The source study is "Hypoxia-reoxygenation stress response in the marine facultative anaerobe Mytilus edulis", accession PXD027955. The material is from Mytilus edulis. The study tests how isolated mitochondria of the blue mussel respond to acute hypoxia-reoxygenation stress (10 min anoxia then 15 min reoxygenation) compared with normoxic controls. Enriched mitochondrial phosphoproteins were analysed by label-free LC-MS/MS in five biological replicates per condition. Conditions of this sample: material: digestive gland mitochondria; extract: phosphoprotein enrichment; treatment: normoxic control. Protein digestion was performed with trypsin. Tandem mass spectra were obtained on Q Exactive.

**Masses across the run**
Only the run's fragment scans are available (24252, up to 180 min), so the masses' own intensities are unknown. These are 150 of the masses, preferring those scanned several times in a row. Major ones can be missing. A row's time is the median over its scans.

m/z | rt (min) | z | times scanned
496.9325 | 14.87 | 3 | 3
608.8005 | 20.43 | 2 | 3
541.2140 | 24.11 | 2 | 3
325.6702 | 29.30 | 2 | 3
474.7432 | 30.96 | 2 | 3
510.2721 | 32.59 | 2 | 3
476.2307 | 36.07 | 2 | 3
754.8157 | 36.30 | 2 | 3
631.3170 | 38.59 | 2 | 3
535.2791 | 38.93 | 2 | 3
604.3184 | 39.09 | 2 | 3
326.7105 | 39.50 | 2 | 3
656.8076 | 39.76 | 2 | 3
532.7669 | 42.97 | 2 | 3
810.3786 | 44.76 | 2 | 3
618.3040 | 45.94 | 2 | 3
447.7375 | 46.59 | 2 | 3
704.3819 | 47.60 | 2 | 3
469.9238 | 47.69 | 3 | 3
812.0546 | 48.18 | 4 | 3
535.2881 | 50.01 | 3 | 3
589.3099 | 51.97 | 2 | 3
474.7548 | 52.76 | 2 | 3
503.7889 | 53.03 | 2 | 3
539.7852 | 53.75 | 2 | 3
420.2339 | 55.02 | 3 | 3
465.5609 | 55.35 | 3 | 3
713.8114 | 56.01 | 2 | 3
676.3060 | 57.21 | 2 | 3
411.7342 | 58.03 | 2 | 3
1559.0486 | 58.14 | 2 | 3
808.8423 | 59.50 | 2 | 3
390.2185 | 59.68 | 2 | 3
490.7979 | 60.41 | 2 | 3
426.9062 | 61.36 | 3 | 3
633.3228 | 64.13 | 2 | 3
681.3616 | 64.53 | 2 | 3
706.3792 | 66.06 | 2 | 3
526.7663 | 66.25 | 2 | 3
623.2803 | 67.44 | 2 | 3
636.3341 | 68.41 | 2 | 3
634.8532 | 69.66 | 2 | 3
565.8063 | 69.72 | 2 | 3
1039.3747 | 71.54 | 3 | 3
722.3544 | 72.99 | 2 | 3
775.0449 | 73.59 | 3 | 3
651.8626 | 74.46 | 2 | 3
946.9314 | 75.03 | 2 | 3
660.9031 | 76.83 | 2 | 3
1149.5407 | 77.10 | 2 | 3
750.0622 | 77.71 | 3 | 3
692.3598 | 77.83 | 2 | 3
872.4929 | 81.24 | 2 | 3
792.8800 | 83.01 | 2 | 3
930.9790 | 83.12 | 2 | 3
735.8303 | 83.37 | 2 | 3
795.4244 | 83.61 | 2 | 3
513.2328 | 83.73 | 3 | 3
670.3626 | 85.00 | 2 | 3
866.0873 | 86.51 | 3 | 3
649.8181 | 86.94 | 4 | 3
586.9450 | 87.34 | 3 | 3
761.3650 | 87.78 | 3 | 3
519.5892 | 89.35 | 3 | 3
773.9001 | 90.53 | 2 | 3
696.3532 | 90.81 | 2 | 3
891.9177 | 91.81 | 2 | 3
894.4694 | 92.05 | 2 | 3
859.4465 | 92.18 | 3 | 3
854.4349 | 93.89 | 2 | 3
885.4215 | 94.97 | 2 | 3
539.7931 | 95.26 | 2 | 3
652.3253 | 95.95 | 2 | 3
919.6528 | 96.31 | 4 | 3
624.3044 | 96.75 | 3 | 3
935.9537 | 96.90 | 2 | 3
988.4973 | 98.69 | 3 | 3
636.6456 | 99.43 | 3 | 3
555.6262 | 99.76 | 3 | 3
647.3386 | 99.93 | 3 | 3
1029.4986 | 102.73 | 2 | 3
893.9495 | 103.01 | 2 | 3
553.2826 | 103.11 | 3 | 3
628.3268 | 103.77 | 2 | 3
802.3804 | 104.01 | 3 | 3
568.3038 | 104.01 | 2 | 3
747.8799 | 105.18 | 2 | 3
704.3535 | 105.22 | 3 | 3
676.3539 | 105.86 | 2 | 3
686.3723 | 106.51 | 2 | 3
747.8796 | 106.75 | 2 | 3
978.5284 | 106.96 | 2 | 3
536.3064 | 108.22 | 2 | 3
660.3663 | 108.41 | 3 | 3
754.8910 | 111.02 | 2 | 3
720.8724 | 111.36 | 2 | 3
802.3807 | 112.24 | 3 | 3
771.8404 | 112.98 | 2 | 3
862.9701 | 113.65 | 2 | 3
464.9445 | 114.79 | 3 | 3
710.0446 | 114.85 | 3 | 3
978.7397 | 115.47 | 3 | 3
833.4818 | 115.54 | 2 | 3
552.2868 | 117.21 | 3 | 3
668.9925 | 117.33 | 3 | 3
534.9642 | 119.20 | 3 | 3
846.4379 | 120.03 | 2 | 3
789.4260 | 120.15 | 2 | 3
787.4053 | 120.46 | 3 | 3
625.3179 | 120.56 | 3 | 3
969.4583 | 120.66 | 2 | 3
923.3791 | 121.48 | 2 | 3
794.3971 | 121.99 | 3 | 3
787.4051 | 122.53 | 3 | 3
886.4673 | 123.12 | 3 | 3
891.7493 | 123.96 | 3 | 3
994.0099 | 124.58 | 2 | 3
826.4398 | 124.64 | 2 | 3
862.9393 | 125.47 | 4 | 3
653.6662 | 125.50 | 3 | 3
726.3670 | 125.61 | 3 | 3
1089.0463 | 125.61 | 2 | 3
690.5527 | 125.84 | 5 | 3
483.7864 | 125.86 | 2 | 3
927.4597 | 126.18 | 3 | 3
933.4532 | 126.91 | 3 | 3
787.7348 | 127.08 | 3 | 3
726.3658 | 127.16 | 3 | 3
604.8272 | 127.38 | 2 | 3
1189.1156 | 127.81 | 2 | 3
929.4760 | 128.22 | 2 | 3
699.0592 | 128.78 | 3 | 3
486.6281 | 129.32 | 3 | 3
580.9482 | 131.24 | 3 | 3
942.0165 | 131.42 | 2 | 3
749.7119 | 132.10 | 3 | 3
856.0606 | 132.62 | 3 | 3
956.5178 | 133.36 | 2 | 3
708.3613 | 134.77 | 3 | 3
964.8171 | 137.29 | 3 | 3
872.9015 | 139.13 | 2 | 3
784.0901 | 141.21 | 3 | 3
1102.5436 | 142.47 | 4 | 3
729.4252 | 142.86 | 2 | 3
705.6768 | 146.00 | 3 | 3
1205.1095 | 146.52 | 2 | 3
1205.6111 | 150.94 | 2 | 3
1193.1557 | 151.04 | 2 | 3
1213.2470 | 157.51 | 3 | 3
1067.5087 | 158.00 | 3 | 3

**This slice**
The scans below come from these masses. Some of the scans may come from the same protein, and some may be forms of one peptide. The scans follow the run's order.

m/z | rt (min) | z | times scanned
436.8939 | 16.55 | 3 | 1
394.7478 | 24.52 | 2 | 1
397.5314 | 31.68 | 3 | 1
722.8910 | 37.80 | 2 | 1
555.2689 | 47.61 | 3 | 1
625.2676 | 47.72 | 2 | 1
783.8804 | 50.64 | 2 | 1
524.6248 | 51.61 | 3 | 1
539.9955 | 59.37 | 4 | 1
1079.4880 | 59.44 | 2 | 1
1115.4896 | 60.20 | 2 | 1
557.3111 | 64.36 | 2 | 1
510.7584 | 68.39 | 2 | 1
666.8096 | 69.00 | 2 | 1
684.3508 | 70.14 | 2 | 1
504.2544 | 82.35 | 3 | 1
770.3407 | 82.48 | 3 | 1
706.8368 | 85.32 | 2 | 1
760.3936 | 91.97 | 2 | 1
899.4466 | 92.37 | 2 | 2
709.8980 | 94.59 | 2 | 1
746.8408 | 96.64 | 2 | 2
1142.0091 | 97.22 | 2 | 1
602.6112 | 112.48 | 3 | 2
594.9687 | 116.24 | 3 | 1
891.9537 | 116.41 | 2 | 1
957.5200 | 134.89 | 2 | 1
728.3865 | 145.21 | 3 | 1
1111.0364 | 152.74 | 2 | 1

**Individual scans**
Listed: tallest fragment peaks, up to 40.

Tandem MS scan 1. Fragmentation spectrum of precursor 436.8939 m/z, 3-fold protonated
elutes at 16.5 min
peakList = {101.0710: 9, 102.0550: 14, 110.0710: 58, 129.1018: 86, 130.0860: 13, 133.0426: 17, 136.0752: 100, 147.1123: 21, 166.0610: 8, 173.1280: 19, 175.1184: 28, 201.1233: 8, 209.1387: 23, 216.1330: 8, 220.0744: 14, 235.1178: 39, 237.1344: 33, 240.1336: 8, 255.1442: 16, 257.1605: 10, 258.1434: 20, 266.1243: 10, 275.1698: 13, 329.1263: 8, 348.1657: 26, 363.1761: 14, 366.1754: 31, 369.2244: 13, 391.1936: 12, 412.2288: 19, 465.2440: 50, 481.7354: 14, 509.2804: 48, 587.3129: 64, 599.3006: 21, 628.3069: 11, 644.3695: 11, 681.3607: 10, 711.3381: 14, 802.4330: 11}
Fragment matches:
101.0710  Q immonium
102.0550  E immonium
110.0710  H immonium
129.1018  y1-H2O
130.0860  y1-NH3
136.0752  Y immonium
147.1123  y1
209.1387  a2
235.1178  PH internal
237.1344  b2
255.1442  y4(2+)
257.1605  y2-H2O
258.1434  y2-NH3
266.1243  HQ internal
275.1698  y2
348.1657  b3-H2O
363.1761  PHQ internal
366.1754  b3
412.2288  y3
465.2440  b4
509.2804  y4
628.3069  b5
681.3607  y6
711.3381  b6-H2O
Matches: {"HVEVYTAPHQK": "99%"}
Protein: Vesicle-fusing ATPase (MEDL_66060, A0A8S3VEG0)

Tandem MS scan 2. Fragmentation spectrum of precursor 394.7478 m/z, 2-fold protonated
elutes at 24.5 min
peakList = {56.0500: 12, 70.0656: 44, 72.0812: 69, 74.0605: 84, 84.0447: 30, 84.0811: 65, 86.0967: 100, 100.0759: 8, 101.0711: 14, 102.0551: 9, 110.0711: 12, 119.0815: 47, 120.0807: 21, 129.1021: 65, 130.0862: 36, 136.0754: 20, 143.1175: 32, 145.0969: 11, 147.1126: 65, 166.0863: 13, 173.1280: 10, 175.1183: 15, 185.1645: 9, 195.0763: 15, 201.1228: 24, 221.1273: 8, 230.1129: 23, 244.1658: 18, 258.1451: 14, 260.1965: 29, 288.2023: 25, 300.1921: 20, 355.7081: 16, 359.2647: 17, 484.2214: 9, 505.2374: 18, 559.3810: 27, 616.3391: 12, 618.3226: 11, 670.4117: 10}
Fragment matches:
72.0812  V immonium
74.0605  a1
84.0447  Q-NH3 immonium
84.0811  K-NH3 immonium
86.0967  L/I immonium
101.0711  Q immonium
129.1021  y1-H2O
130.0862  y1-NH3
147.1126  y1
173.1280  TV-CO internal
201.1228  TV internal
230.1129  b2
260.1965  y2
300.1921  TVV internal
359.2647  y3
559.3810  y5
670.4117  y6-NH3
Matches: {"TQTVVLK": "99%"}
Protein: GRB2 (MEDL_57883, A0A8S3UXG3)

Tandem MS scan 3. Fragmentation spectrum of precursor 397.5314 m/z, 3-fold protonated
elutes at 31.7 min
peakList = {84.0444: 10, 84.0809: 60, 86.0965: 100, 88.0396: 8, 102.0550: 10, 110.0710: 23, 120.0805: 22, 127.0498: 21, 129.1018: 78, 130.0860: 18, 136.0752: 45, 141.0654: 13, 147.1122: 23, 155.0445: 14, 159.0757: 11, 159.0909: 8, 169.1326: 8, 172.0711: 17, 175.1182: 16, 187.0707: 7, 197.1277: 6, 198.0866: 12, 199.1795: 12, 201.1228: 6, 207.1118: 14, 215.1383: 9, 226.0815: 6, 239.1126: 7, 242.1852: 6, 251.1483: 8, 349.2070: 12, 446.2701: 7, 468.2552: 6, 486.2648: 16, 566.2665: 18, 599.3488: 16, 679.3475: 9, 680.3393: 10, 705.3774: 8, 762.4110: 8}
Fragment matches:
84.0809  K-NH3 immonium
86.0965  L/I immonium
88.0396  D immonium
110.0710  H immonium
129.1018  y1-H2O
130.0860  y1-NH3
136.0752  Y immonium
147.1122  y1
155.0445  b2-NH3
159.0757  AD-CO internal
172.0711  b2
187.0707  AD internal
226.0815  b3-NH3
239.1126  HT internal
251.1483  LH internal
349.2070  y3
468.2552  y4-H2O
486.2648  y4
599.3488  y5
762.4110  y6
Matches: {"GNADAYLHTTK": "99%"}
Protein: inositol-phosphate phosphatase (MEDL_39721, A0A8S3T057)

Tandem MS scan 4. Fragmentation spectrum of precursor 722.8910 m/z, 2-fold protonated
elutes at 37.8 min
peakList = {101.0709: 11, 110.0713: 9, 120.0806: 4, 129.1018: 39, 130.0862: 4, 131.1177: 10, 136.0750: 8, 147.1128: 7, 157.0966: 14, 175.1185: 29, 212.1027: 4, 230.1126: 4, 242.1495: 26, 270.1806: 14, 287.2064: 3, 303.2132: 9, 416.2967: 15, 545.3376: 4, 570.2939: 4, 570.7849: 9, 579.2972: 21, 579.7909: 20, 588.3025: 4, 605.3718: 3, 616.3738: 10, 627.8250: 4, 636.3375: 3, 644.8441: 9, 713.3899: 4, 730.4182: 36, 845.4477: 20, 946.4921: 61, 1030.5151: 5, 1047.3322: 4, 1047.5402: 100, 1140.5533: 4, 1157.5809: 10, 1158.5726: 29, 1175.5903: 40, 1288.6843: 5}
Fragment matches:
101.0709  Q immonium
129.1018  a2
157.0966  b2
175.1185  y1
212.1027  QT-H2O internal
230.1126  QT internal
242.1495  IQ internal
270.1806  b3
303.2132  y2
416.2967  y3
545.3376  y4
579.2972  y10-H2O(2+)
579.7909  y10-NH3(2+)
588.3025  y10(2+)
616.3738  y5
636.3375  y11-NH3(2+)
644.8441  y11(2+)
713.3899  y6-NH3
730.4182  y6
845.4477  y7
946.4921  y8
1030.5151  y9-NH3
1047.5402  y9
1157.5809  y10-H2O
1158.5726  y10-NH3
1175.5903  y10
1288.6843  y11
Matches: {"GVIQTTDNAEIKR": "99%"}
Protein: Gasdermin pore forming domain-containing protein (MEDL_1175, A0A8S3PQT0)

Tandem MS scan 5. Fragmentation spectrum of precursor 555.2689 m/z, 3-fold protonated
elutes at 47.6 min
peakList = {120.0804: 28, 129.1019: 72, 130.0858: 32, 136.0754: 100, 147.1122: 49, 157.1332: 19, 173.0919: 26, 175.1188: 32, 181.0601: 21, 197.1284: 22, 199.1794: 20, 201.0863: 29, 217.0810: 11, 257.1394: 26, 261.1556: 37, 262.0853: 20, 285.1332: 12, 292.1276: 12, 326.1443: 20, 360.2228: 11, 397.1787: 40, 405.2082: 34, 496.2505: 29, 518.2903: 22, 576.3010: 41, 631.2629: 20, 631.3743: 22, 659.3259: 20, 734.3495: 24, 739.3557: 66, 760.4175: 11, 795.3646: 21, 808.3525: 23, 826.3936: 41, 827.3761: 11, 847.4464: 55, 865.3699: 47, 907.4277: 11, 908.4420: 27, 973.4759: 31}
Fragment matches:
129.1019  y1-H2O
130.0858  y1-NH3
136.0754  Y immonium
147.1122  y1
217.0810  SE internal
261.1556  y2
326.1443  b3
360.2228  y3
397.1787  b4
496.2505  b5
576.3010  y5
739.3557  y6
808.3525  b8-H2O
907.4277  b9-H2O
908.4420  y8-NH3
Matches: {"STHAVQDSVYSEVNK": "99%"}
Protein: Uncharacterized protein (MEDL_66464, A0A8S3VBB8)

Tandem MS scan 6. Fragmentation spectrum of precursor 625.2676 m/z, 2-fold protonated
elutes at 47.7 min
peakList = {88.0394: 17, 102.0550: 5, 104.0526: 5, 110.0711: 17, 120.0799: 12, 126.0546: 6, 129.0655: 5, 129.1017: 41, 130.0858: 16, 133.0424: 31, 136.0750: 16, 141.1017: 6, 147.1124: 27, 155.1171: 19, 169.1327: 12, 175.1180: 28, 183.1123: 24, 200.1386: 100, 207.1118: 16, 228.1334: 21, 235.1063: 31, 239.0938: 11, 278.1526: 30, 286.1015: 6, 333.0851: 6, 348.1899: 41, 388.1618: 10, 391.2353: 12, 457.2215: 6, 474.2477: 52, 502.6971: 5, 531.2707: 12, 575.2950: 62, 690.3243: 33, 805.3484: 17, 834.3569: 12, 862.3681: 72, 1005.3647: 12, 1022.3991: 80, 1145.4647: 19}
Fragment matches:
88.0394  D immonium
104.0526  M immonium
133.0424  C(cam) immonium
175.1180  y1
200.1386  a2
228.1334  b2
333.0851  C(+57.02)GD internal
388.1618  b3
457.2215  y4-NH3
474.2477  y4
502.6971  y9-H2O(2+)
575.2950  y5
690.3243  y6
805.3484  y7
862.3681  y8
1005.3647  y9-NH3
1022.3991  y9
Matches: {"NLC(+57.02)GDDTPMAR": "99%"}
Protein: PPP2R1 (MEDL_18383, A0A8S3R522)

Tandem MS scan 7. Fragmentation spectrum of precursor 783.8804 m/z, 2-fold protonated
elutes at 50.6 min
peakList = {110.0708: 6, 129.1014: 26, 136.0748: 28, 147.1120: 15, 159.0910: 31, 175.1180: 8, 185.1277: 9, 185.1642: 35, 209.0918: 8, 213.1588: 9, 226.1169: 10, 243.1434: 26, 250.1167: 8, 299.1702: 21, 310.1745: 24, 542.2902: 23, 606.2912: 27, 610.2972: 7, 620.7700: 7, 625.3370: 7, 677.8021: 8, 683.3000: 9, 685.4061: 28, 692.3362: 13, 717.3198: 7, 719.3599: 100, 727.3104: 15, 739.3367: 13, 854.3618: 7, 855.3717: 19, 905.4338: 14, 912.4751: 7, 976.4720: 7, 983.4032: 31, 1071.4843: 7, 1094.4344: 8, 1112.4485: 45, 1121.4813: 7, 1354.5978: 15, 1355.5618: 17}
Fragment matches:
129.1014  y1-H2O
136.0748  Y immonium
147.1120  y1
159.0910  W immonium
185.1642  a2
213.1588  b2
243.1434  NK internal
310.1745  y2
610.2972  y4
620.7700  y9(2+)
677.8021  y10(2+)
739.3367  y5
854.3618  y6
983.4032  y7
1071.4843  b9
1094.4344  y8-H2O
1112.4485  y8
1354.5978  y10
Matches: {"VINKEEDENWYK": "90%"}
Protein: GRB2 (MEDL_57883, A0A8S3UXG3)

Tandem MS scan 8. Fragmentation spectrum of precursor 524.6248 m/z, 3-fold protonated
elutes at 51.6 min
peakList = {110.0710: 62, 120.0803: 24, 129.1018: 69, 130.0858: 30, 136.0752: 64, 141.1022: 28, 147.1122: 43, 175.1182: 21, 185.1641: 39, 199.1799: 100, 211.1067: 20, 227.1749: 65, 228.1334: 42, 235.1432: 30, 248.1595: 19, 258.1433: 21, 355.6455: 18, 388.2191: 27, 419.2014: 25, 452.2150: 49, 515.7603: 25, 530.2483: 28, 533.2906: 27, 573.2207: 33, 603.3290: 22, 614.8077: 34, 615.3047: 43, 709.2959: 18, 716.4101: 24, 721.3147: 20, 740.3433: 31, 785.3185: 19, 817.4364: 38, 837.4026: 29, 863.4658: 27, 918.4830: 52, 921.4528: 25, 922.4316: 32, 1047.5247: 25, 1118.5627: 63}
Fragment matches:
129.1018  y1-H2O
130.0858  y1-NH3
147.1122  y1
199.1799  a2
227.1749  b2
228.1334  VQ internal
258.1433  y2-H2O
533.2906  y4
614.8077  y11-H2O(2+)
615.3047  y11-NH3(2+)
817.4364  y7
918.4830  y8
1047.5247  y9
1118.5627  y10
Matches: {"LLVQAETGNLKEEK": "99%"}
Protein: Gasdermin pore forming domain-containing protein (MEDL_1175, A0A8S3PQT0)

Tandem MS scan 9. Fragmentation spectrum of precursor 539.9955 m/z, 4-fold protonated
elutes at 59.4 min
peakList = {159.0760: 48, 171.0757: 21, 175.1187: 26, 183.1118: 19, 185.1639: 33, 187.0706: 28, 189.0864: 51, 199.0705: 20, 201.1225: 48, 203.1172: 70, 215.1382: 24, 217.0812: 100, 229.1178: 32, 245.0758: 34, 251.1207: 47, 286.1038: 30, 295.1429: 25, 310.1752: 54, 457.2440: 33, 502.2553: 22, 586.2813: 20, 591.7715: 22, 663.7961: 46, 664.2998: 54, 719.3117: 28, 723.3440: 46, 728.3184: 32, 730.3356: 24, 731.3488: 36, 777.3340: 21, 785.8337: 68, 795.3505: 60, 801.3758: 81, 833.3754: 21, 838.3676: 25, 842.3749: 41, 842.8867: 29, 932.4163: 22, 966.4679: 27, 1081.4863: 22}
Fragment matches:
159.0760  b2
310.1752  y2
457.2440  y3
586.2813  y4
591.7715  y9(2+)
663.7961  y11(2+)
664.2998  y11(2+) M+1
719.3117  y12-H2O(2+)
723.3440  y5
728.3184  y12(2+)
777.3340  b15-H2O(2+)
785.8337  y13(2+)
833.3754  y14-H2O(2+)
838.3676  y6
842.3749  y14(2+)
966.4679  y7
1081.4863  y8
Matches: {"ASSEVLDEGSTDKDHEFYK": "99%"}
Protein: Severin,Gelsolin-like protein 2,Gelsolin-like protein 1 (MEDL_30708, A0A8S3SJC9)

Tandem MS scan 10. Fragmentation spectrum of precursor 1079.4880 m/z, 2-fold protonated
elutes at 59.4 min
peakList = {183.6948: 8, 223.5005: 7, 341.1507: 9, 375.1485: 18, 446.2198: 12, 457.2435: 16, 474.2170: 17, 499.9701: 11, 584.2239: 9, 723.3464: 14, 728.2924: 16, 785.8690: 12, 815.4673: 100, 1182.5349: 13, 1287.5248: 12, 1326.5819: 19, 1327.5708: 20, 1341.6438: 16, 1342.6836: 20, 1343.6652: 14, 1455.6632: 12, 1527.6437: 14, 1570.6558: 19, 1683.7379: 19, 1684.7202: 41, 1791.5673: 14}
Fragment matches:
375.1485  b4
446.2198  a5
457.2435  y3
474.2170  b5
723.3464  y5
1182.5349  y9
1326.5819  y11
1570.6558  y13
1683.7379  y14
Matches: {"ASSEVLDEGSTDKDHEFYK as its M+1 isotope": "90%"}
Protein: Severin,Gelsolin-like protein 2,Gelsolin-like protein 1 (MEDL_30708, A0A8S3SJC9)

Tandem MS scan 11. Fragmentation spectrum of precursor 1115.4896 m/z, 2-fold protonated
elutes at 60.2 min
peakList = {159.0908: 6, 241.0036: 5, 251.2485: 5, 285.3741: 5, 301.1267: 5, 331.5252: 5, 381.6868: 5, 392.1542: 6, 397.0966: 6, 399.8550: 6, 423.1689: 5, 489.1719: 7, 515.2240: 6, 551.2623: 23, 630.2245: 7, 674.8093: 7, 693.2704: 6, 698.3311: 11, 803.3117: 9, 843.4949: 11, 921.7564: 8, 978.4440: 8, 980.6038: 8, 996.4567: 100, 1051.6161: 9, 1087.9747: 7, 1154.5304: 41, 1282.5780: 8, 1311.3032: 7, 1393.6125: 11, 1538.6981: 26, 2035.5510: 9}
Fragment matches:
159.0908  W immonium
301.1267  b2
392.1542  NNY internal
551.2623  y5
698.3311  y6
803.3117  b6-NH3
978.4440  y9-H2O
996.4567  y9
1154.5304  y11
1282.5780  y12
1393.6125  y13-NH3
1538.6981  y14
Matches: {"WNNNYQQQGTPSNFSSTEK": "90%"}
Protein: NBEA (MEDL_22184, A0A8S3RF46)

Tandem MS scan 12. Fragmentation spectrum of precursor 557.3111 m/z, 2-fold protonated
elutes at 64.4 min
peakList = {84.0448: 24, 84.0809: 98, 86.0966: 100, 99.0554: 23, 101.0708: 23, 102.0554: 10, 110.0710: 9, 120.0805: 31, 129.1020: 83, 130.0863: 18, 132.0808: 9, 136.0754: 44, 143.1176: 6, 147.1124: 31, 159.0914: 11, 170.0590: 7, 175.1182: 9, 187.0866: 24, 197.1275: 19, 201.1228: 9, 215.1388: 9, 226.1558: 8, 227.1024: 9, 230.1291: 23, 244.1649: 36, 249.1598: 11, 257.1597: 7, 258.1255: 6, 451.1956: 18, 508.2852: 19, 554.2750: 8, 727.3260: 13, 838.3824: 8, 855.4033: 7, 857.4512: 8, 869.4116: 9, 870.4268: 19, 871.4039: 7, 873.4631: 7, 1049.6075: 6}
Fragment matches: nothing assigned
Matches: unidentified

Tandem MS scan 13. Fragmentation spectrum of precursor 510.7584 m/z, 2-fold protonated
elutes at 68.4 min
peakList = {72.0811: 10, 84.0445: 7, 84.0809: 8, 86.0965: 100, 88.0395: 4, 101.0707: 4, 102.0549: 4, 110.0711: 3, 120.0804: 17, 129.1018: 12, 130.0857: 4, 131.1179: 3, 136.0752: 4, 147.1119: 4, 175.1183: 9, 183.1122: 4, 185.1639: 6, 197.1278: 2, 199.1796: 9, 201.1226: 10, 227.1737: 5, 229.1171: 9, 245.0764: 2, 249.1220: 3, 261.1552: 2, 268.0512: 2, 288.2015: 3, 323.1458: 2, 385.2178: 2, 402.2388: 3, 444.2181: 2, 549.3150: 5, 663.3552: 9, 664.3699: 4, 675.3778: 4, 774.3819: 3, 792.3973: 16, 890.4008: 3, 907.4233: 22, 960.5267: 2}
Fragment matches:
84.0445  E-H2O immonium
86.0965  L/I immonium
88.0395  D immonium
102.0549  E immonium
120.0804  F immonium
175.1183  y1
201.1226  a2
229.1171  b2
245.0764  DE internal
288.2015  y2
385.2178  y3-NH3
549.3150  y4
663.3552  y5
774.3819  y6-H2O
792.3973  y6
890.4008  y7-NH3
907.4233  y7
Matches: {"IDENFNLR": "99%"}
Protein: MAGUK p55 subfamily member 6,MAGUK p55 subfamily member 2 (MEDL_13447, A0A8S3QQ05)

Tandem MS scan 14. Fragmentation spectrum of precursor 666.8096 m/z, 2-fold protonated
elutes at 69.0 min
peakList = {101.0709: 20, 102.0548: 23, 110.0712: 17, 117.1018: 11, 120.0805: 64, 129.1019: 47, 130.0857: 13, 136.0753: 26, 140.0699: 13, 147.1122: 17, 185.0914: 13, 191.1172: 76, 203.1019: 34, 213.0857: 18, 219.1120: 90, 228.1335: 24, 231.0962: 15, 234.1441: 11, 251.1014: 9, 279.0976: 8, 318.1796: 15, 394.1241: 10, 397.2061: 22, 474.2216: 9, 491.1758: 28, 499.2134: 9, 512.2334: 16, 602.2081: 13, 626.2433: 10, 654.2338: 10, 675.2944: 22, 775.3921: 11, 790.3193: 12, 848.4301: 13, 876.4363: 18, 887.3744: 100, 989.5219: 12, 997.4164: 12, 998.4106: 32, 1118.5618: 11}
Fragment matches:
101.0709  Q immonium
120.0805  F immonium
129.1019  y1-H2O
130.0857  y1-NH3
136.0753  Y immonium
147.1122  y1
185.0914  PD-CO internal
191.1172  a2
213.0857  PD internal
219.1120  b2
228.1335  VQ internal
234.1441  y2
251.1014  YS internal
279.0976  DY internal
318.1796  b3
394.1241  DYD internal
397.2061  y3
491.1758  PDYD internal
499.2134  y8-H2O(2+)
512.2334  y4
654.2338  PDYDY internal
675.2944  y5
790.3193  y6
887.3744  y7
997.4164  y8-H2O
998.4106  y8-NH3
Matches: {"AFVQPDYDYSK": "99%"}
Protein: MAGUK p55 subfamily member 6,MAGUK p55 subfamily member 2 (MEDL_13447, A0A8S3QQ05)

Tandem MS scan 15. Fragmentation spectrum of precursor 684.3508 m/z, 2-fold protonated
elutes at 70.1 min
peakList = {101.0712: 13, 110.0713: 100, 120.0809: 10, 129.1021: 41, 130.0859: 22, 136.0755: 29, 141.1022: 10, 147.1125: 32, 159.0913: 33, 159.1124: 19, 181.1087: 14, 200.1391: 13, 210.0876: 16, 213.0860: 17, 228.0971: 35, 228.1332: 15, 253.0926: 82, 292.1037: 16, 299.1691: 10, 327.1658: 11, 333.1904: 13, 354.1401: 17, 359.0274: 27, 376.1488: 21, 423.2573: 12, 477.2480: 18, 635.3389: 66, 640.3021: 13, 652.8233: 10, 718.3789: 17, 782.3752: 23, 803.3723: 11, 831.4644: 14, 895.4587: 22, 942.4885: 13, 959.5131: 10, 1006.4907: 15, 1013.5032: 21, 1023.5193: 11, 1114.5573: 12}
Fragment matches:
101.0712  Q immonium
129.1021  y1-H2O
130.0859  y1-NH3
136.0755  Y immonium
147.1125  y1
228.0971  b3-H2O
327.1658  b4-H2O
376.1488  PDY internal
423.2573  y3
635.3389  y5
718.3789  y6-CH4SO
782.3752  y6
831.4644  y7-CH4SO
895.4587  y7
959.5131  y8-CH4SO
1006.4907  y8-NH3
1023.5193  y8
Matches: {"ASSVQLM(+15.99)PDYLK": "99%"}
Protein: TRIB1_2 (MEDL_35368, A0A8S3SZ87)

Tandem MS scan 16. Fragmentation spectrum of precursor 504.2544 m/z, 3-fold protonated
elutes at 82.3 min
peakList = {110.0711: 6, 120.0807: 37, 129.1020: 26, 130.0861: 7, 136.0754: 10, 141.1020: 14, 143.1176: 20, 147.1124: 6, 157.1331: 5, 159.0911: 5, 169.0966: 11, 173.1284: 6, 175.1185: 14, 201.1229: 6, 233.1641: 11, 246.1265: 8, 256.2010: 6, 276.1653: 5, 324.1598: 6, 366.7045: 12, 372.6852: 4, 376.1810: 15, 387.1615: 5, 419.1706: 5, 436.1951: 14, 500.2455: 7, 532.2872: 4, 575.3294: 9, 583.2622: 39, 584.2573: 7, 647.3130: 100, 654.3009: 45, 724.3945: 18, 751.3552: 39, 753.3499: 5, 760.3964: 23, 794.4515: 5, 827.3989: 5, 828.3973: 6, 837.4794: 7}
Fragment matches:
120.0807  F immonium
141.1020  PA-CO internal
169.0966  PA internal
175.1185  y1
233.1641  a2
276.1653  y2
324.1598  b5(2+)
376.1810  y6(2+)
387.1615  RDD internal
419.1706  y3-NH3
436.1951  y3
500.2455  IRDD internal
532.2872  b4
583.2622  y4
647.3130  b5
654.3009  y5
751.3552  y6
760.3964  b6
Matches: {"FIRDDIPAFC(+57.02)TR": "99%"}
Protein: PLXNA (MEDL_1027, A0A8S3PPB3)

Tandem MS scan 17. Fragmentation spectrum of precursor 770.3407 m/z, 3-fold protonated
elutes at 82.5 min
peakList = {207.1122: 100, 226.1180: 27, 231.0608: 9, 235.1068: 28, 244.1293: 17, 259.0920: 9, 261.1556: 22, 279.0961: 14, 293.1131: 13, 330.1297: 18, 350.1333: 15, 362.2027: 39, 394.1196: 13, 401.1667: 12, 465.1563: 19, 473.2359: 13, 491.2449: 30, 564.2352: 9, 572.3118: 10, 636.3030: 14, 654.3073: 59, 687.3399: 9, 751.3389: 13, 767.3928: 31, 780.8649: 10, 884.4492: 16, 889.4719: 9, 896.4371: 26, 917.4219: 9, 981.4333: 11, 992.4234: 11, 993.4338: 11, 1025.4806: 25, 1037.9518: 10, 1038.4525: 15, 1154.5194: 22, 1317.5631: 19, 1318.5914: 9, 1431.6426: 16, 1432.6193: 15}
Fragment matches:
207.1122  a2
231.0608  DD internal
235.1068  b2
244.1293  y2-NH3
259.0920  EE internal
261.1556  y2
279.0961  YD internal
293.1131  YE internal
330.1297  DDV internal
350.1333  b3
362.2027  y3
401.1667  DDVA internal
465.1563  b4
473.2359  y4-H2O
491.2449  y4
564.2352  b5
636.3030  y5-H2O
654.3073  y5
767.3928  y6
896.4371  y7
992.4234  b9
993.4338  b9 M+1
1025.4806  y8
1037.9518  y17(2+)
1038.4525  y17(2+) M+1
1154.5194  y9
1317.5631  y10
1431.6426  y11
Matches: {"AYDDVADKNYEEELYETNK": "99%"}
Protein: MAGUK p55 subfamily member 6,MAGUK p55 subfamily member 2 (MEDL_13447, A0A8S3QQ05)

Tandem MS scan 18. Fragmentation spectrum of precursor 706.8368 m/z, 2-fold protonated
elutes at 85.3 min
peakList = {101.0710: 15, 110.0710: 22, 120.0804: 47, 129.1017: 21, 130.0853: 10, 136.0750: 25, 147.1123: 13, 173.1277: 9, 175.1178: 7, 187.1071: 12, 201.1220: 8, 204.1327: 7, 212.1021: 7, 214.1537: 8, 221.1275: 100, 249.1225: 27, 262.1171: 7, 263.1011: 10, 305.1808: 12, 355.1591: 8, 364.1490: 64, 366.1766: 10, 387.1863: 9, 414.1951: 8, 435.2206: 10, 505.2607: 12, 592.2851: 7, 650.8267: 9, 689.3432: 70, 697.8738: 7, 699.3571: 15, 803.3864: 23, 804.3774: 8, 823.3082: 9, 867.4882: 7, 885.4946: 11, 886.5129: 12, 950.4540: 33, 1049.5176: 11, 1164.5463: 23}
Fragment matches:
101.0710  Q immonium
120.0804  F immonium
129.1017  y1-H2O
130.0853  y1-NH3
147.1123  y1
212.1021  NP internal
221.1275  a2
249.1225  b2
262.1171  FN internal
263.1011  FD internal
364.1490  b3
387.1863  y3-NH3
414.1951  PSTQ internal
505.2607  y4
689.3432  y6
803.3864  y7
950.4540  y8
1049.5176  y9
1164.5463  y10
Matches: {"TFDVFNPSTQEK": "99%"}
Protein: Succinate-semialdehyde dehydrogenase (MEDL_68532, A0A8S3VKT0)

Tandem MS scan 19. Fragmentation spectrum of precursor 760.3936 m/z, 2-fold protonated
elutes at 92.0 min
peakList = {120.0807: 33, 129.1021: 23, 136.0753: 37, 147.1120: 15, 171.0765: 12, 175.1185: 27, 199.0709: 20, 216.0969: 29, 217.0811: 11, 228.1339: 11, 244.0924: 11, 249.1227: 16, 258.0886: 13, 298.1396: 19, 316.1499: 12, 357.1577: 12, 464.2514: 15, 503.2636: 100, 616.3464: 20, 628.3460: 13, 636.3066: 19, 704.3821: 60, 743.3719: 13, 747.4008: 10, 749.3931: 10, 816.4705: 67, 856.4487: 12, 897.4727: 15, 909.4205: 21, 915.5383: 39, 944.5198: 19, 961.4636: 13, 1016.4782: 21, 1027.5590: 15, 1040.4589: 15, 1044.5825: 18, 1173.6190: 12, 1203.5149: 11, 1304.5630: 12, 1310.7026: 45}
Fragment matches:
129.1021  y1-H2O
147.1120  y1
199.0709  b2-H2O
217.0811  b2
298.1396  b3-H2O
316.1499  b3
357.1577  PC(+57.02)V internal
464.2514  y8-NH3(2+)
503.2636  y4
616.3464  y5
944.5198  y8
1027.5590  y9-CH4SO
Matches: {"ESVIM(+15.99)TNILPC(+57.02)VK": "99%"}
Protein: PPP2R1 (MEDL_18383, A0A8S3R522)

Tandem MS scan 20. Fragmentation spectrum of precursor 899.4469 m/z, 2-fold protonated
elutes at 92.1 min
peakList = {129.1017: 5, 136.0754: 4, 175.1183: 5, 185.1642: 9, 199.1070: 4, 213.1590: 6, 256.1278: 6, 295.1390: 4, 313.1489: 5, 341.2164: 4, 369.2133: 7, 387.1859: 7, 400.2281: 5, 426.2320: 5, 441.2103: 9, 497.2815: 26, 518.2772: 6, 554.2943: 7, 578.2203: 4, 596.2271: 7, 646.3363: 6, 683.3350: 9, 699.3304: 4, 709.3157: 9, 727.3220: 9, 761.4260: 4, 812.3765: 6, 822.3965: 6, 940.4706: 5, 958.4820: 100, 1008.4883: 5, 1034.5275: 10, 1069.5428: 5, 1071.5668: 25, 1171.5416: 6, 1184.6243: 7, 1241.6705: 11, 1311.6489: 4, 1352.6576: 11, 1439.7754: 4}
Fragment matches:
129.1017  y1-H2O
199.1070  PT internal
256.1278  GPT internal
295.1390  PSQ-H2O internal
313.1489  PSQ internal
369.2133  PTGL internal
387.1859  y3-H2O
426.2320  IPSQ internal
441.2103  PSQQ internal
518.2772  y4
554.2943  PSQQL internal
596.2271  b7-H2O
646.3363  y5
683.3350  PSQQLE internal
699.3304  a8
709.3157  b8-H2O
727.3220  b8
822.3965  b9-H2O
940.4706  y8-H2O
958.4820  y8
1071.5668  y9
1241.6705  y11
1439.7754  y13
Matches: {"DGEGPTGLIPSQQLEEK": "90%"}
Protein: MAGUK p55 subfamily member 6,MAGUK p55 subfamily member 2 (MEDL_13447, A0A8S3QQ05)

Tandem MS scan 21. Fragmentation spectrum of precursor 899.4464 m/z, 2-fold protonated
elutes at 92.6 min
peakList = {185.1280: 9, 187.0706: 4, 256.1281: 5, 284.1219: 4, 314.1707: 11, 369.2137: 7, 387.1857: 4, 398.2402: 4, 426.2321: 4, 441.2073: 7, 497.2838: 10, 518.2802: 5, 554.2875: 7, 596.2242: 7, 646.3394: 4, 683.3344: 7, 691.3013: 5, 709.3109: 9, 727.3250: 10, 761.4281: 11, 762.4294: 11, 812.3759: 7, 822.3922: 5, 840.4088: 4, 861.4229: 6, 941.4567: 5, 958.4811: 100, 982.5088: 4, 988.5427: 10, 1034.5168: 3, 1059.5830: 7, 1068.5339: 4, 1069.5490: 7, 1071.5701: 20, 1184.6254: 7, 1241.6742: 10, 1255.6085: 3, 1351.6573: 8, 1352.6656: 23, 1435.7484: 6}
The same precursor as scan 20. Shared peaks include that scan's b8, y4, y5, y8, y9 and y11.
Fragment matches:
187.0706  GE internal
256.1281  GPT internal
284.1219  EGP internal
369.2137  PTGL internal
387.1857  y3-H2O
426.2321  IPSQ internal
441.2073  PSQQ internal
518.2802  y4
596.2242  b7-H2O
646.3394  y5
683.3344  PSQQLE internal
709.3109  b8-H2O
727.3250  b8
822.3922  b9-H2O
840.4088  b9
861.4229  y7
941.4567  y8-NH3
958.4811  y8
1071.5701  y9
1241.6742  y11
Matches: {"DGEGPTGLIPSQQLEEK": "90%"}
Protein: MAGUK p55 subfamily member 6,MAGUK p55 subfamily member 2 (MEDL_13447, A0A8S3QQ05)

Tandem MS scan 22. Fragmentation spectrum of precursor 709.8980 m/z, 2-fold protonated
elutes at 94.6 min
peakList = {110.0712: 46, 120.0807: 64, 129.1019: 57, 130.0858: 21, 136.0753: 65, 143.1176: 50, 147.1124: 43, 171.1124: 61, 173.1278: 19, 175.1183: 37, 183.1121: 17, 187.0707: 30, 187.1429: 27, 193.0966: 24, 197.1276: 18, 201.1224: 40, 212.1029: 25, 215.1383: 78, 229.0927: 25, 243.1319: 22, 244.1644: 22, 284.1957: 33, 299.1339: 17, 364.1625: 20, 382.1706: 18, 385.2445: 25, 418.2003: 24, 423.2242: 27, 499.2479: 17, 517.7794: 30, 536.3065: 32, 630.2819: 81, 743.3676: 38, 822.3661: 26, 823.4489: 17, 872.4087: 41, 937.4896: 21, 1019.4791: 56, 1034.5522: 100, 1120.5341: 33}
Fragment matches:
120.0807  F immonium
129.1019  y1-H2O
130.0858  y1-NH3
143.1176  a2
147.1124  y1
171.1124  b2
284.1957  b3
299.1339  PNS internal
385.2445  b4
423.2242  y3
499.2479  PNSTV internal
517.7794  y9(2+)
536.3065  y4
823.4489  y7
937.4896  y8
1034.5522  y9
Matches: {"GLLTPNSTVIFEK": "99%"}
Protein: Vesicle-fusing ATPase (MEDL_66060, A0A8S3VEG0)

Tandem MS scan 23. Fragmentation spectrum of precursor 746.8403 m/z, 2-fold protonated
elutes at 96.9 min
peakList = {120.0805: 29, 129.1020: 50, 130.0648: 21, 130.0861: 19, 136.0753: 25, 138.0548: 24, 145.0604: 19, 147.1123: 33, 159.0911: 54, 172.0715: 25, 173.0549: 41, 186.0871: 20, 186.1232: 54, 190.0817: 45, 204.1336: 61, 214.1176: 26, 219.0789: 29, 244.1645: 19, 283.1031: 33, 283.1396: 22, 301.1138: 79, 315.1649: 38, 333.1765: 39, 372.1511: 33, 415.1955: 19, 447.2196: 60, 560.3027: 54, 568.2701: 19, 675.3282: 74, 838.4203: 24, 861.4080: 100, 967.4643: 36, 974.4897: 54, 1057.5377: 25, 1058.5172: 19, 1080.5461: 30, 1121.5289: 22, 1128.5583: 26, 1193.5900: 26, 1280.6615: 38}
Fragment matches: nothing assigned
Matches: unassigned

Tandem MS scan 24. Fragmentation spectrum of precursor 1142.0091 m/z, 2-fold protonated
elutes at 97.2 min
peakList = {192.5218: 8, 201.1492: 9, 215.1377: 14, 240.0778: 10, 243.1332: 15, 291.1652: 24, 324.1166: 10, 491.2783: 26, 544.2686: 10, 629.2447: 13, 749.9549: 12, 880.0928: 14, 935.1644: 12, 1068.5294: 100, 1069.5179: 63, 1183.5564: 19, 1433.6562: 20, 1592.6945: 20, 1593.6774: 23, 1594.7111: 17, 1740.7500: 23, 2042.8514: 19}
Fragment matches:
215.1377  a2
243.1332  b2
291.1652  y3
491.2783  y5
544.2686  b5
1068.5294  y10
1592.6945  y14
Matches: {"LEETAFC(+57.02)SYNPESTYSLSGK": "90%"}
Protein: Gasdermin pore forming domain-containing protein (MEDL_1175, A0A8S3PQT0)

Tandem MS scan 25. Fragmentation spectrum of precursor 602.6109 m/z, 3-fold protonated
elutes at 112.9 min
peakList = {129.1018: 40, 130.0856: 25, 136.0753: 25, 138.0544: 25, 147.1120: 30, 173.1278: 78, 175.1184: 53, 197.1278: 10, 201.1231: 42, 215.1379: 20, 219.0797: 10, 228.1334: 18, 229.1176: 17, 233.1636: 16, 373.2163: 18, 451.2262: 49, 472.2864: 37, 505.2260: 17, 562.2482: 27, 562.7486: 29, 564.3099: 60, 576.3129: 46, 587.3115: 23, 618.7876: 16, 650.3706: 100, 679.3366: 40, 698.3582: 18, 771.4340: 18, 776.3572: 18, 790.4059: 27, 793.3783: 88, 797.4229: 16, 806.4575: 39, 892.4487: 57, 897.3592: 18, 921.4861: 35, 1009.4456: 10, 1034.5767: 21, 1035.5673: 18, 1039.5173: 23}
Fragment matches:
175.1184  y1
219.0797  b2
451.2262  y3
505.2260  DIFE internal
564.3099  y4
679.3366  y5
776.3572  y6-NH3
793.3783  y6
892.4487  y7
1039.5173  y8
Matches: {"AM(+15.99)SIM(+15.99)NSFVNDIFER": "99%"}
Protein: H3 (MEDL_7782, A0A8S3QB23)

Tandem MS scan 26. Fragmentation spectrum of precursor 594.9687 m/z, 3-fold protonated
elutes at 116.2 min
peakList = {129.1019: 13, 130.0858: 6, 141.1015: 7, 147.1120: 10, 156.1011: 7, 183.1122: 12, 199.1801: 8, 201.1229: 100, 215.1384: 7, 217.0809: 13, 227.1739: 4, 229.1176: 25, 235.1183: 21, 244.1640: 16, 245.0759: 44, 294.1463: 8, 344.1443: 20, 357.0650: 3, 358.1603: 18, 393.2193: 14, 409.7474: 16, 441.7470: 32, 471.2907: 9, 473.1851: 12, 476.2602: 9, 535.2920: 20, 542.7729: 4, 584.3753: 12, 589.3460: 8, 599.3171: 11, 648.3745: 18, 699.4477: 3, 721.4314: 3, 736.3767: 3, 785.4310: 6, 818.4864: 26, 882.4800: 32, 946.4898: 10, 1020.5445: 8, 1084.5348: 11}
Fragment matches:
129.1019  y1-H2O
130.0858  y1-NH3
147.1120  y1
199.1801  IL-CO internal
201.1229  a2
217.0809  DE-CO internal
227.1739  IL internal
229.1176  b2
235.1183  PH internal
245.0759  DE internal
294.1463  y2
344.1443  b3
358.1603  LDE internal
393.2193  y7(2+)
409.7474  y8-CH4SO(2+)
441.7470  y8(2+)
471.2907  y5-CH4SO
473.1851  b4
476.2602  PHIGA internal
535.2920  y5
542.7729  y10(2+)
584.3753  y6-CH4SO
589.3460  PHIGAL internal
599.3171  y11(2+)
648.3745  y6
721.4314  y7-CH4SO
736.3767  b14-H2O(2+)
785.4310  y7
818.4864  y8-CH4SO
882.4800  y8
1020.5445  y10-CH4SO
1084.5348  y10
Matches: {"DLDEILSDPHIGALM(+15.99)K": "99%"}
Protein: MAGUK p55 subfamily member 6,MAGUK p55 subfamily member 2 (MEDL_13447, A0A8S3QQ05)

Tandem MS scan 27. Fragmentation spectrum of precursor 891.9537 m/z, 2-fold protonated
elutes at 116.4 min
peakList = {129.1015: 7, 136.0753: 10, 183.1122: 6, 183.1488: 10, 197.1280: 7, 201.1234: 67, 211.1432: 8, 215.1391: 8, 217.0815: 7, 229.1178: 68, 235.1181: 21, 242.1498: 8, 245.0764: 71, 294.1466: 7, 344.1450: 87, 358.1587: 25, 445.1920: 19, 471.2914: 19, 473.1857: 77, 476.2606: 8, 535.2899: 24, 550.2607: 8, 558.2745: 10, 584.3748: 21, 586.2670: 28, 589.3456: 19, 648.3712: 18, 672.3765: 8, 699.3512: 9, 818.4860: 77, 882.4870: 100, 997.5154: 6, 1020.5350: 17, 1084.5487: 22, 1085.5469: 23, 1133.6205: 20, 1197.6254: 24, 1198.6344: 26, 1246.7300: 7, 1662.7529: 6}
Same neutral mass as scan 26, at another charge and at about the same time. The peaks in common include scan 26's b2, b3, b4, y2, y5, y6, y8 and y10.
Fragment matches:
129.1015  y1-H2O
201.1234  a2
217.0815  DE-CO internal
229.1178  b2
235.1181  PH internal
242.1498  IGA internal
245.0764  DE internal
294.1466  y2
344.1450  b3
358.1587  LDE internal
445.1920  a4
471.2914  y5-CH4SO
473.1857  b4
476.2606  PHIGA internal
535.2899  y5
558.2745  a5
584.3748  y6-CH4SO
586.2670  b5
589.3456  PHIGAL internal
648.3712  y6
699.3512  b6
818.4860  y8-CH4SO
882.4870  y8
997.5154  y9
1084.5487  y10
1085.5469  y10 M+1
1133.6205  y11-CH4SO
1197.6254  y11
1198.6344  y11 M+1
Matches: {"DLDEILSDPHIGALM(+15.99)K": "99%"}
Protein: MAGUK p55 subfamily member 6,MAGUK p55 subfamily member 2 (MEDL_13447, A0A8S3QQ05)

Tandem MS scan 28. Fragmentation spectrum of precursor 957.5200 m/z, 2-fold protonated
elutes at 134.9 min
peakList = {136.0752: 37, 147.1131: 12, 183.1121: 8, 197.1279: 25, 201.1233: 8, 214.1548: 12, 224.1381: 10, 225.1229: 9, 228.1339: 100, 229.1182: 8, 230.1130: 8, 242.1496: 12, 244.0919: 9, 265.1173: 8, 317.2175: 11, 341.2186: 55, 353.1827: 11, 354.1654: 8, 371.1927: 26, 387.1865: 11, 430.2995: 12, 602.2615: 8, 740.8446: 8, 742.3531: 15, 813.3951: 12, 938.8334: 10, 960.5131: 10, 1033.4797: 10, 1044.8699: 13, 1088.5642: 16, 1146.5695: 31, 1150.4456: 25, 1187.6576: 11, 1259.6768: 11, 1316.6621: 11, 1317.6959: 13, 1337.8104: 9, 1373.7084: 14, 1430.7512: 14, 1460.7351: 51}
Fragment matches:
147.1131  y1
183.1121  IS-H2O internal
201.1233  IS internal
228.1339  b2
229.1182  LD internal
244.0919  NE internal
317.2175  y3
341.2186  b3
430.2995  y4
1146.5695  y10
1259.6768  y11
1373.7084  y12
1460.7351  y13
Matches: {"LNIISNLDC(+57.02)VNEVIGIK": "99%"}
Protein: PPP2R1 (MEDL_18383, A0A8S3R522)

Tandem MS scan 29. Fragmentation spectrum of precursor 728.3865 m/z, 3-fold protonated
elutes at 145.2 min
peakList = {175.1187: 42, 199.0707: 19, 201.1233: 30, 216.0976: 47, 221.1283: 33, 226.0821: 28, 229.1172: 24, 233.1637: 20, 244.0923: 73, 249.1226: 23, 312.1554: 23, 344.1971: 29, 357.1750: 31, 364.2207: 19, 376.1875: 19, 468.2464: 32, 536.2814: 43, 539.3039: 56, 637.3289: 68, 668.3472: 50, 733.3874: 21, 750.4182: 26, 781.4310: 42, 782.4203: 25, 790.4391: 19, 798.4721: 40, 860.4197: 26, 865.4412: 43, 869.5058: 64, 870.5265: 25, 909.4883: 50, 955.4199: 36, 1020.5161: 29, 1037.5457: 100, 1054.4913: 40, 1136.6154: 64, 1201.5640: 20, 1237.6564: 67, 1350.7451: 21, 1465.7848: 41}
Fragment matches:
364.2207  y7(2+)
798.4721  y8
869.5058  y9
955.4199  b8
1054.4913  b9
1201.5640  b10
Matches: {"TAEYM(+15.99)PFVVFIAAPGIEALK": "90%"}
Protein: MAGUK p55 subfamily member 6,MAGUK p55 subfamily member 2 (MEDL_13447, A0A8S3QQ05)

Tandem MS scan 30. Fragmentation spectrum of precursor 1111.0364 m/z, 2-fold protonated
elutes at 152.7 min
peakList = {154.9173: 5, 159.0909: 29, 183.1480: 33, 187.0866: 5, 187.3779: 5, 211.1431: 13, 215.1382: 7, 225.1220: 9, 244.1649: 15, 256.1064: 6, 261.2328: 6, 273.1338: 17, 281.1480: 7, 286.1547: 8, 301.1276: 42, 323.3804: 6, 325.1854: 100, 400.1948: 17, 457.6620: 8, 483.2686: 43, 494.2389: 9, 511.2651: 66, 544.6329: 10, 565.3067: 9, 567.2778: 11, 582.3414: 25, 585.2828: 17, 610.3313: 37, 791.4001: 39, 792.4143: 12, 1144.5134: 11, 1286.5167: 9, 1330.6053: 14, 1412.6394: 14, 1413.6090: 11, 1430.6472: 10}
Fragment matches:
159.0909  W immonium
215.1382  a2
225.1220  b2-H2O
281.1480  y2
325.1854  PIN internal
400.1948  NWV internal
511.2651  QWVP internal
567.2778  b5-H2O
585.2828  b5
610.3313  PINWV internal
791.4001  y6
1144.5134  b10
1330.6053  b11
1412.6394  b12-NH3
Matches: {"ELDNLSSEQQWVPINWVY as its M+1 isotope": "90%"}
Protein: MAGUK p55 subfamily member 6,MAGUK p55 subfamily member 2 (MEDL_13447, A0A8S3QQ05)

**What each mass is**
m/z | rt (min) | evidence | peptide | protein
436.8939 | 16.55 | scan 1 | HVEVYTAPHQK | Vesicle-fusing ATPase (A0A8S3VEG0)
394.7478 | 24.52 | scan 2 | TQTVVLK | GRB2 (A0A8S3UXG3)
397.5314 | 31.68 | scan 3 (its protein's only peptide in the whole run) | GNADAYLHTTK | inositol-phosphate phosphatase (A0A8S3T057) (rests on one peptide)
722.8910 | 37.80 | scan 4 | GVIQTTDNAEIKR | Gasdermin pore forming domain-containing protein (A0A8S3PQT0)
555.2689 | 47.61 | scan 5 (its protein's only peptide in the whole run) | STHAVQDSVYSEVNK | Uncharacterized protein (A0A8S3VBB8) (rests on one peptide)
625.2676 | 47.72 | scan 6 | NLC(+57.02)GDDTPMAR | PPP2R1 (A0A8S3R522)
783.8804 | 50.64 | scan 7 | VINKEEDENWYK | GRB2 (A0A8S3UXG3)
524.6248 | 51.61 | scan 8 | LLVQAETGNLKEEK | Gasdermin pore forming domain-containing protein (A0A8S3PQT0)
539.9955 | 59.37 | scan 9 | ASSEVLDEGSTDKDHEFYK | Severin,Gelsolin-like protein 2,Gelsolin-like protein 1 (A0A8S3SJC9)
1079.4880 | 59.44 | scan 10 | ASSEVLDEGSTDKDHEFYK as its M+1 isotope | Severin,Gelsolin-like protein 2,Gelsolin-like protein 1 (A0A8S3SJC9)
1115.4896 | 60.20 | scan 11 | WNNNYQQQGTPSNFSSTEK | NBEA (A0A8S3RF46)
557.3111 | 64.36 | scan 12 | no label | -
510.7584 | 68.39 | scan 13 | IDENFNLR | MAGUK p55 subfamily member 6,MAGUK p55 subfamily member 2 (A0A8S3QQ05)
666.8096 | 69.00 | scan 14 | AFVQPDYDYSK | MAGUK p55 subfamily member 6,MAGUK p55 subfamily member 2 (A0A8S3QQ05)
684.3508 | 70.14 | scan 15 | ASSVQLM(+15.99)PDYLK | TRIB1_2 (A0A8S3SZ87)
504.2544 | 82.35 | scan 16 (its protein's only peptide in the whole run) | FIRDDIPAFC(+57.02)TR | PLXNA (A0A8S3PPB3) (rests on one peptide)
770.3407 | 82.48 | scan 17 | AYDDVADKNYEEELYETNK | MAGUK p55 subfamily member 6,MAGUK p55 subfamily member 2 (A0A8S3QQ05)
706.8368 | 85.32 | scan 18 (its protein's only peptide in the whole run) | TFDVFNPSTQEK | Succinate-semialdehyde dehydrogenase (A0A8S3VKT0) (rests on one peptide)
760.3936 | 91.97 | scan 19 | ESVIM(+15.99)TNILPC(+57.02)VK | PPP2R1 (A0A8S3R522)
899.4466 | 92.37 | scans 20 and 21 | DGEGPTGLIPSQQLEEK | MAGUK p55 subfamily member 6,MAGUK p55 subfamily member 2 (A0A8S3QQ05)
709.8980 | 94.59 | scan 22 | GLLTPNSTVIFEK | Vesicle-fusing ATPase (A0A8S3VEG0)
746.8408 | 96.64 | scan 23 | no label | -
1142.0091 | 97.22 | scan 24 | LEETAFC(+57.02)SYNPESTYSLSGK | Gasdermin pore forming domain-containing protein (A0A8S3PQT0)
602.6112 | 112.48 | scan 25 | AM(+15.99)SIM(+15.99)NSFVNDIFER | H3 (A0A8S3QB23)
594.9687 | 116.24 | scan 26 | DLDEILSDPHIGALM(+15.99)K | MAGUK p55 subfamily member 6,MAGUK p55 subfamily member 2 (A0A8S3QQ05)
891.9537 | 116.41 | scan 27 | DLDEILSDPHIGALM(+15.99)K | MAGUK p55 subfamily member 6,MAGUK p55 subfamily member 2 (A0A8S3QQ05)
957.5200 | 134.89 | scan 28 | LNIISNLDC(+57.02)VNEVIGIK | PPP2R1 (A0A8S3R522)
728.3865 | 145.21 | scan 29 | TAEYM(+15.99)PFVVFIAAPGIEALK | MAGUK p55 subfamily member 6,MAGUK p55 subfamily member 2 (A0A8S3QQ05)
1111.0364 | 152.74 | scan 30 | ELDNLSSEQQWVPINWVY as its M+1 isotope | MAGUK p55 subfamily member 6,MAGUK p55 subfamily member 2 (A0A8S3QQ05)

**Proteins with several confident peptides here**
- Scans 1 and 22: 2 peptides of Vesicle-fusing ATPase (MEDL_66060, A0A8S3VEG0). These scans cover residues 48-58 and 189-201 of its 754 residues.
- Scans 2 and 7: 2 peptides of GRB2 (MEDL_57883, A0A8S3UXG3). These scans cover residues 27-38 and 149-155 of its 218 residues.
- Scans 4, 8 and 24: 3 peptides of Gasdermin pore forming domain-containing protein (MEDL_1175, A0A8S3PQT0). These scans cover residues 97-116, 188-200 and 338-351 of its 489 residues.
- Scans 6, 19 and 28: 3 peptides of PPP2R1 (MEDL_18383, A0A8S3R522). These scans cover residues 173-183, 320-332 and 383-399 of its 630 residues.
- Scans 13, 14, 17, 20, 21, 26, 27, 29 and 30: 7 peptides of MAGUK p55 subfamily member 6,MAGUK p55 subfamily member 2 (MEDL_13447, A0A8S3QQ05). These scans cover residues 94-128, 163-170, 284-300, 303-313, 465-484 and 552-569 of its 569 residues.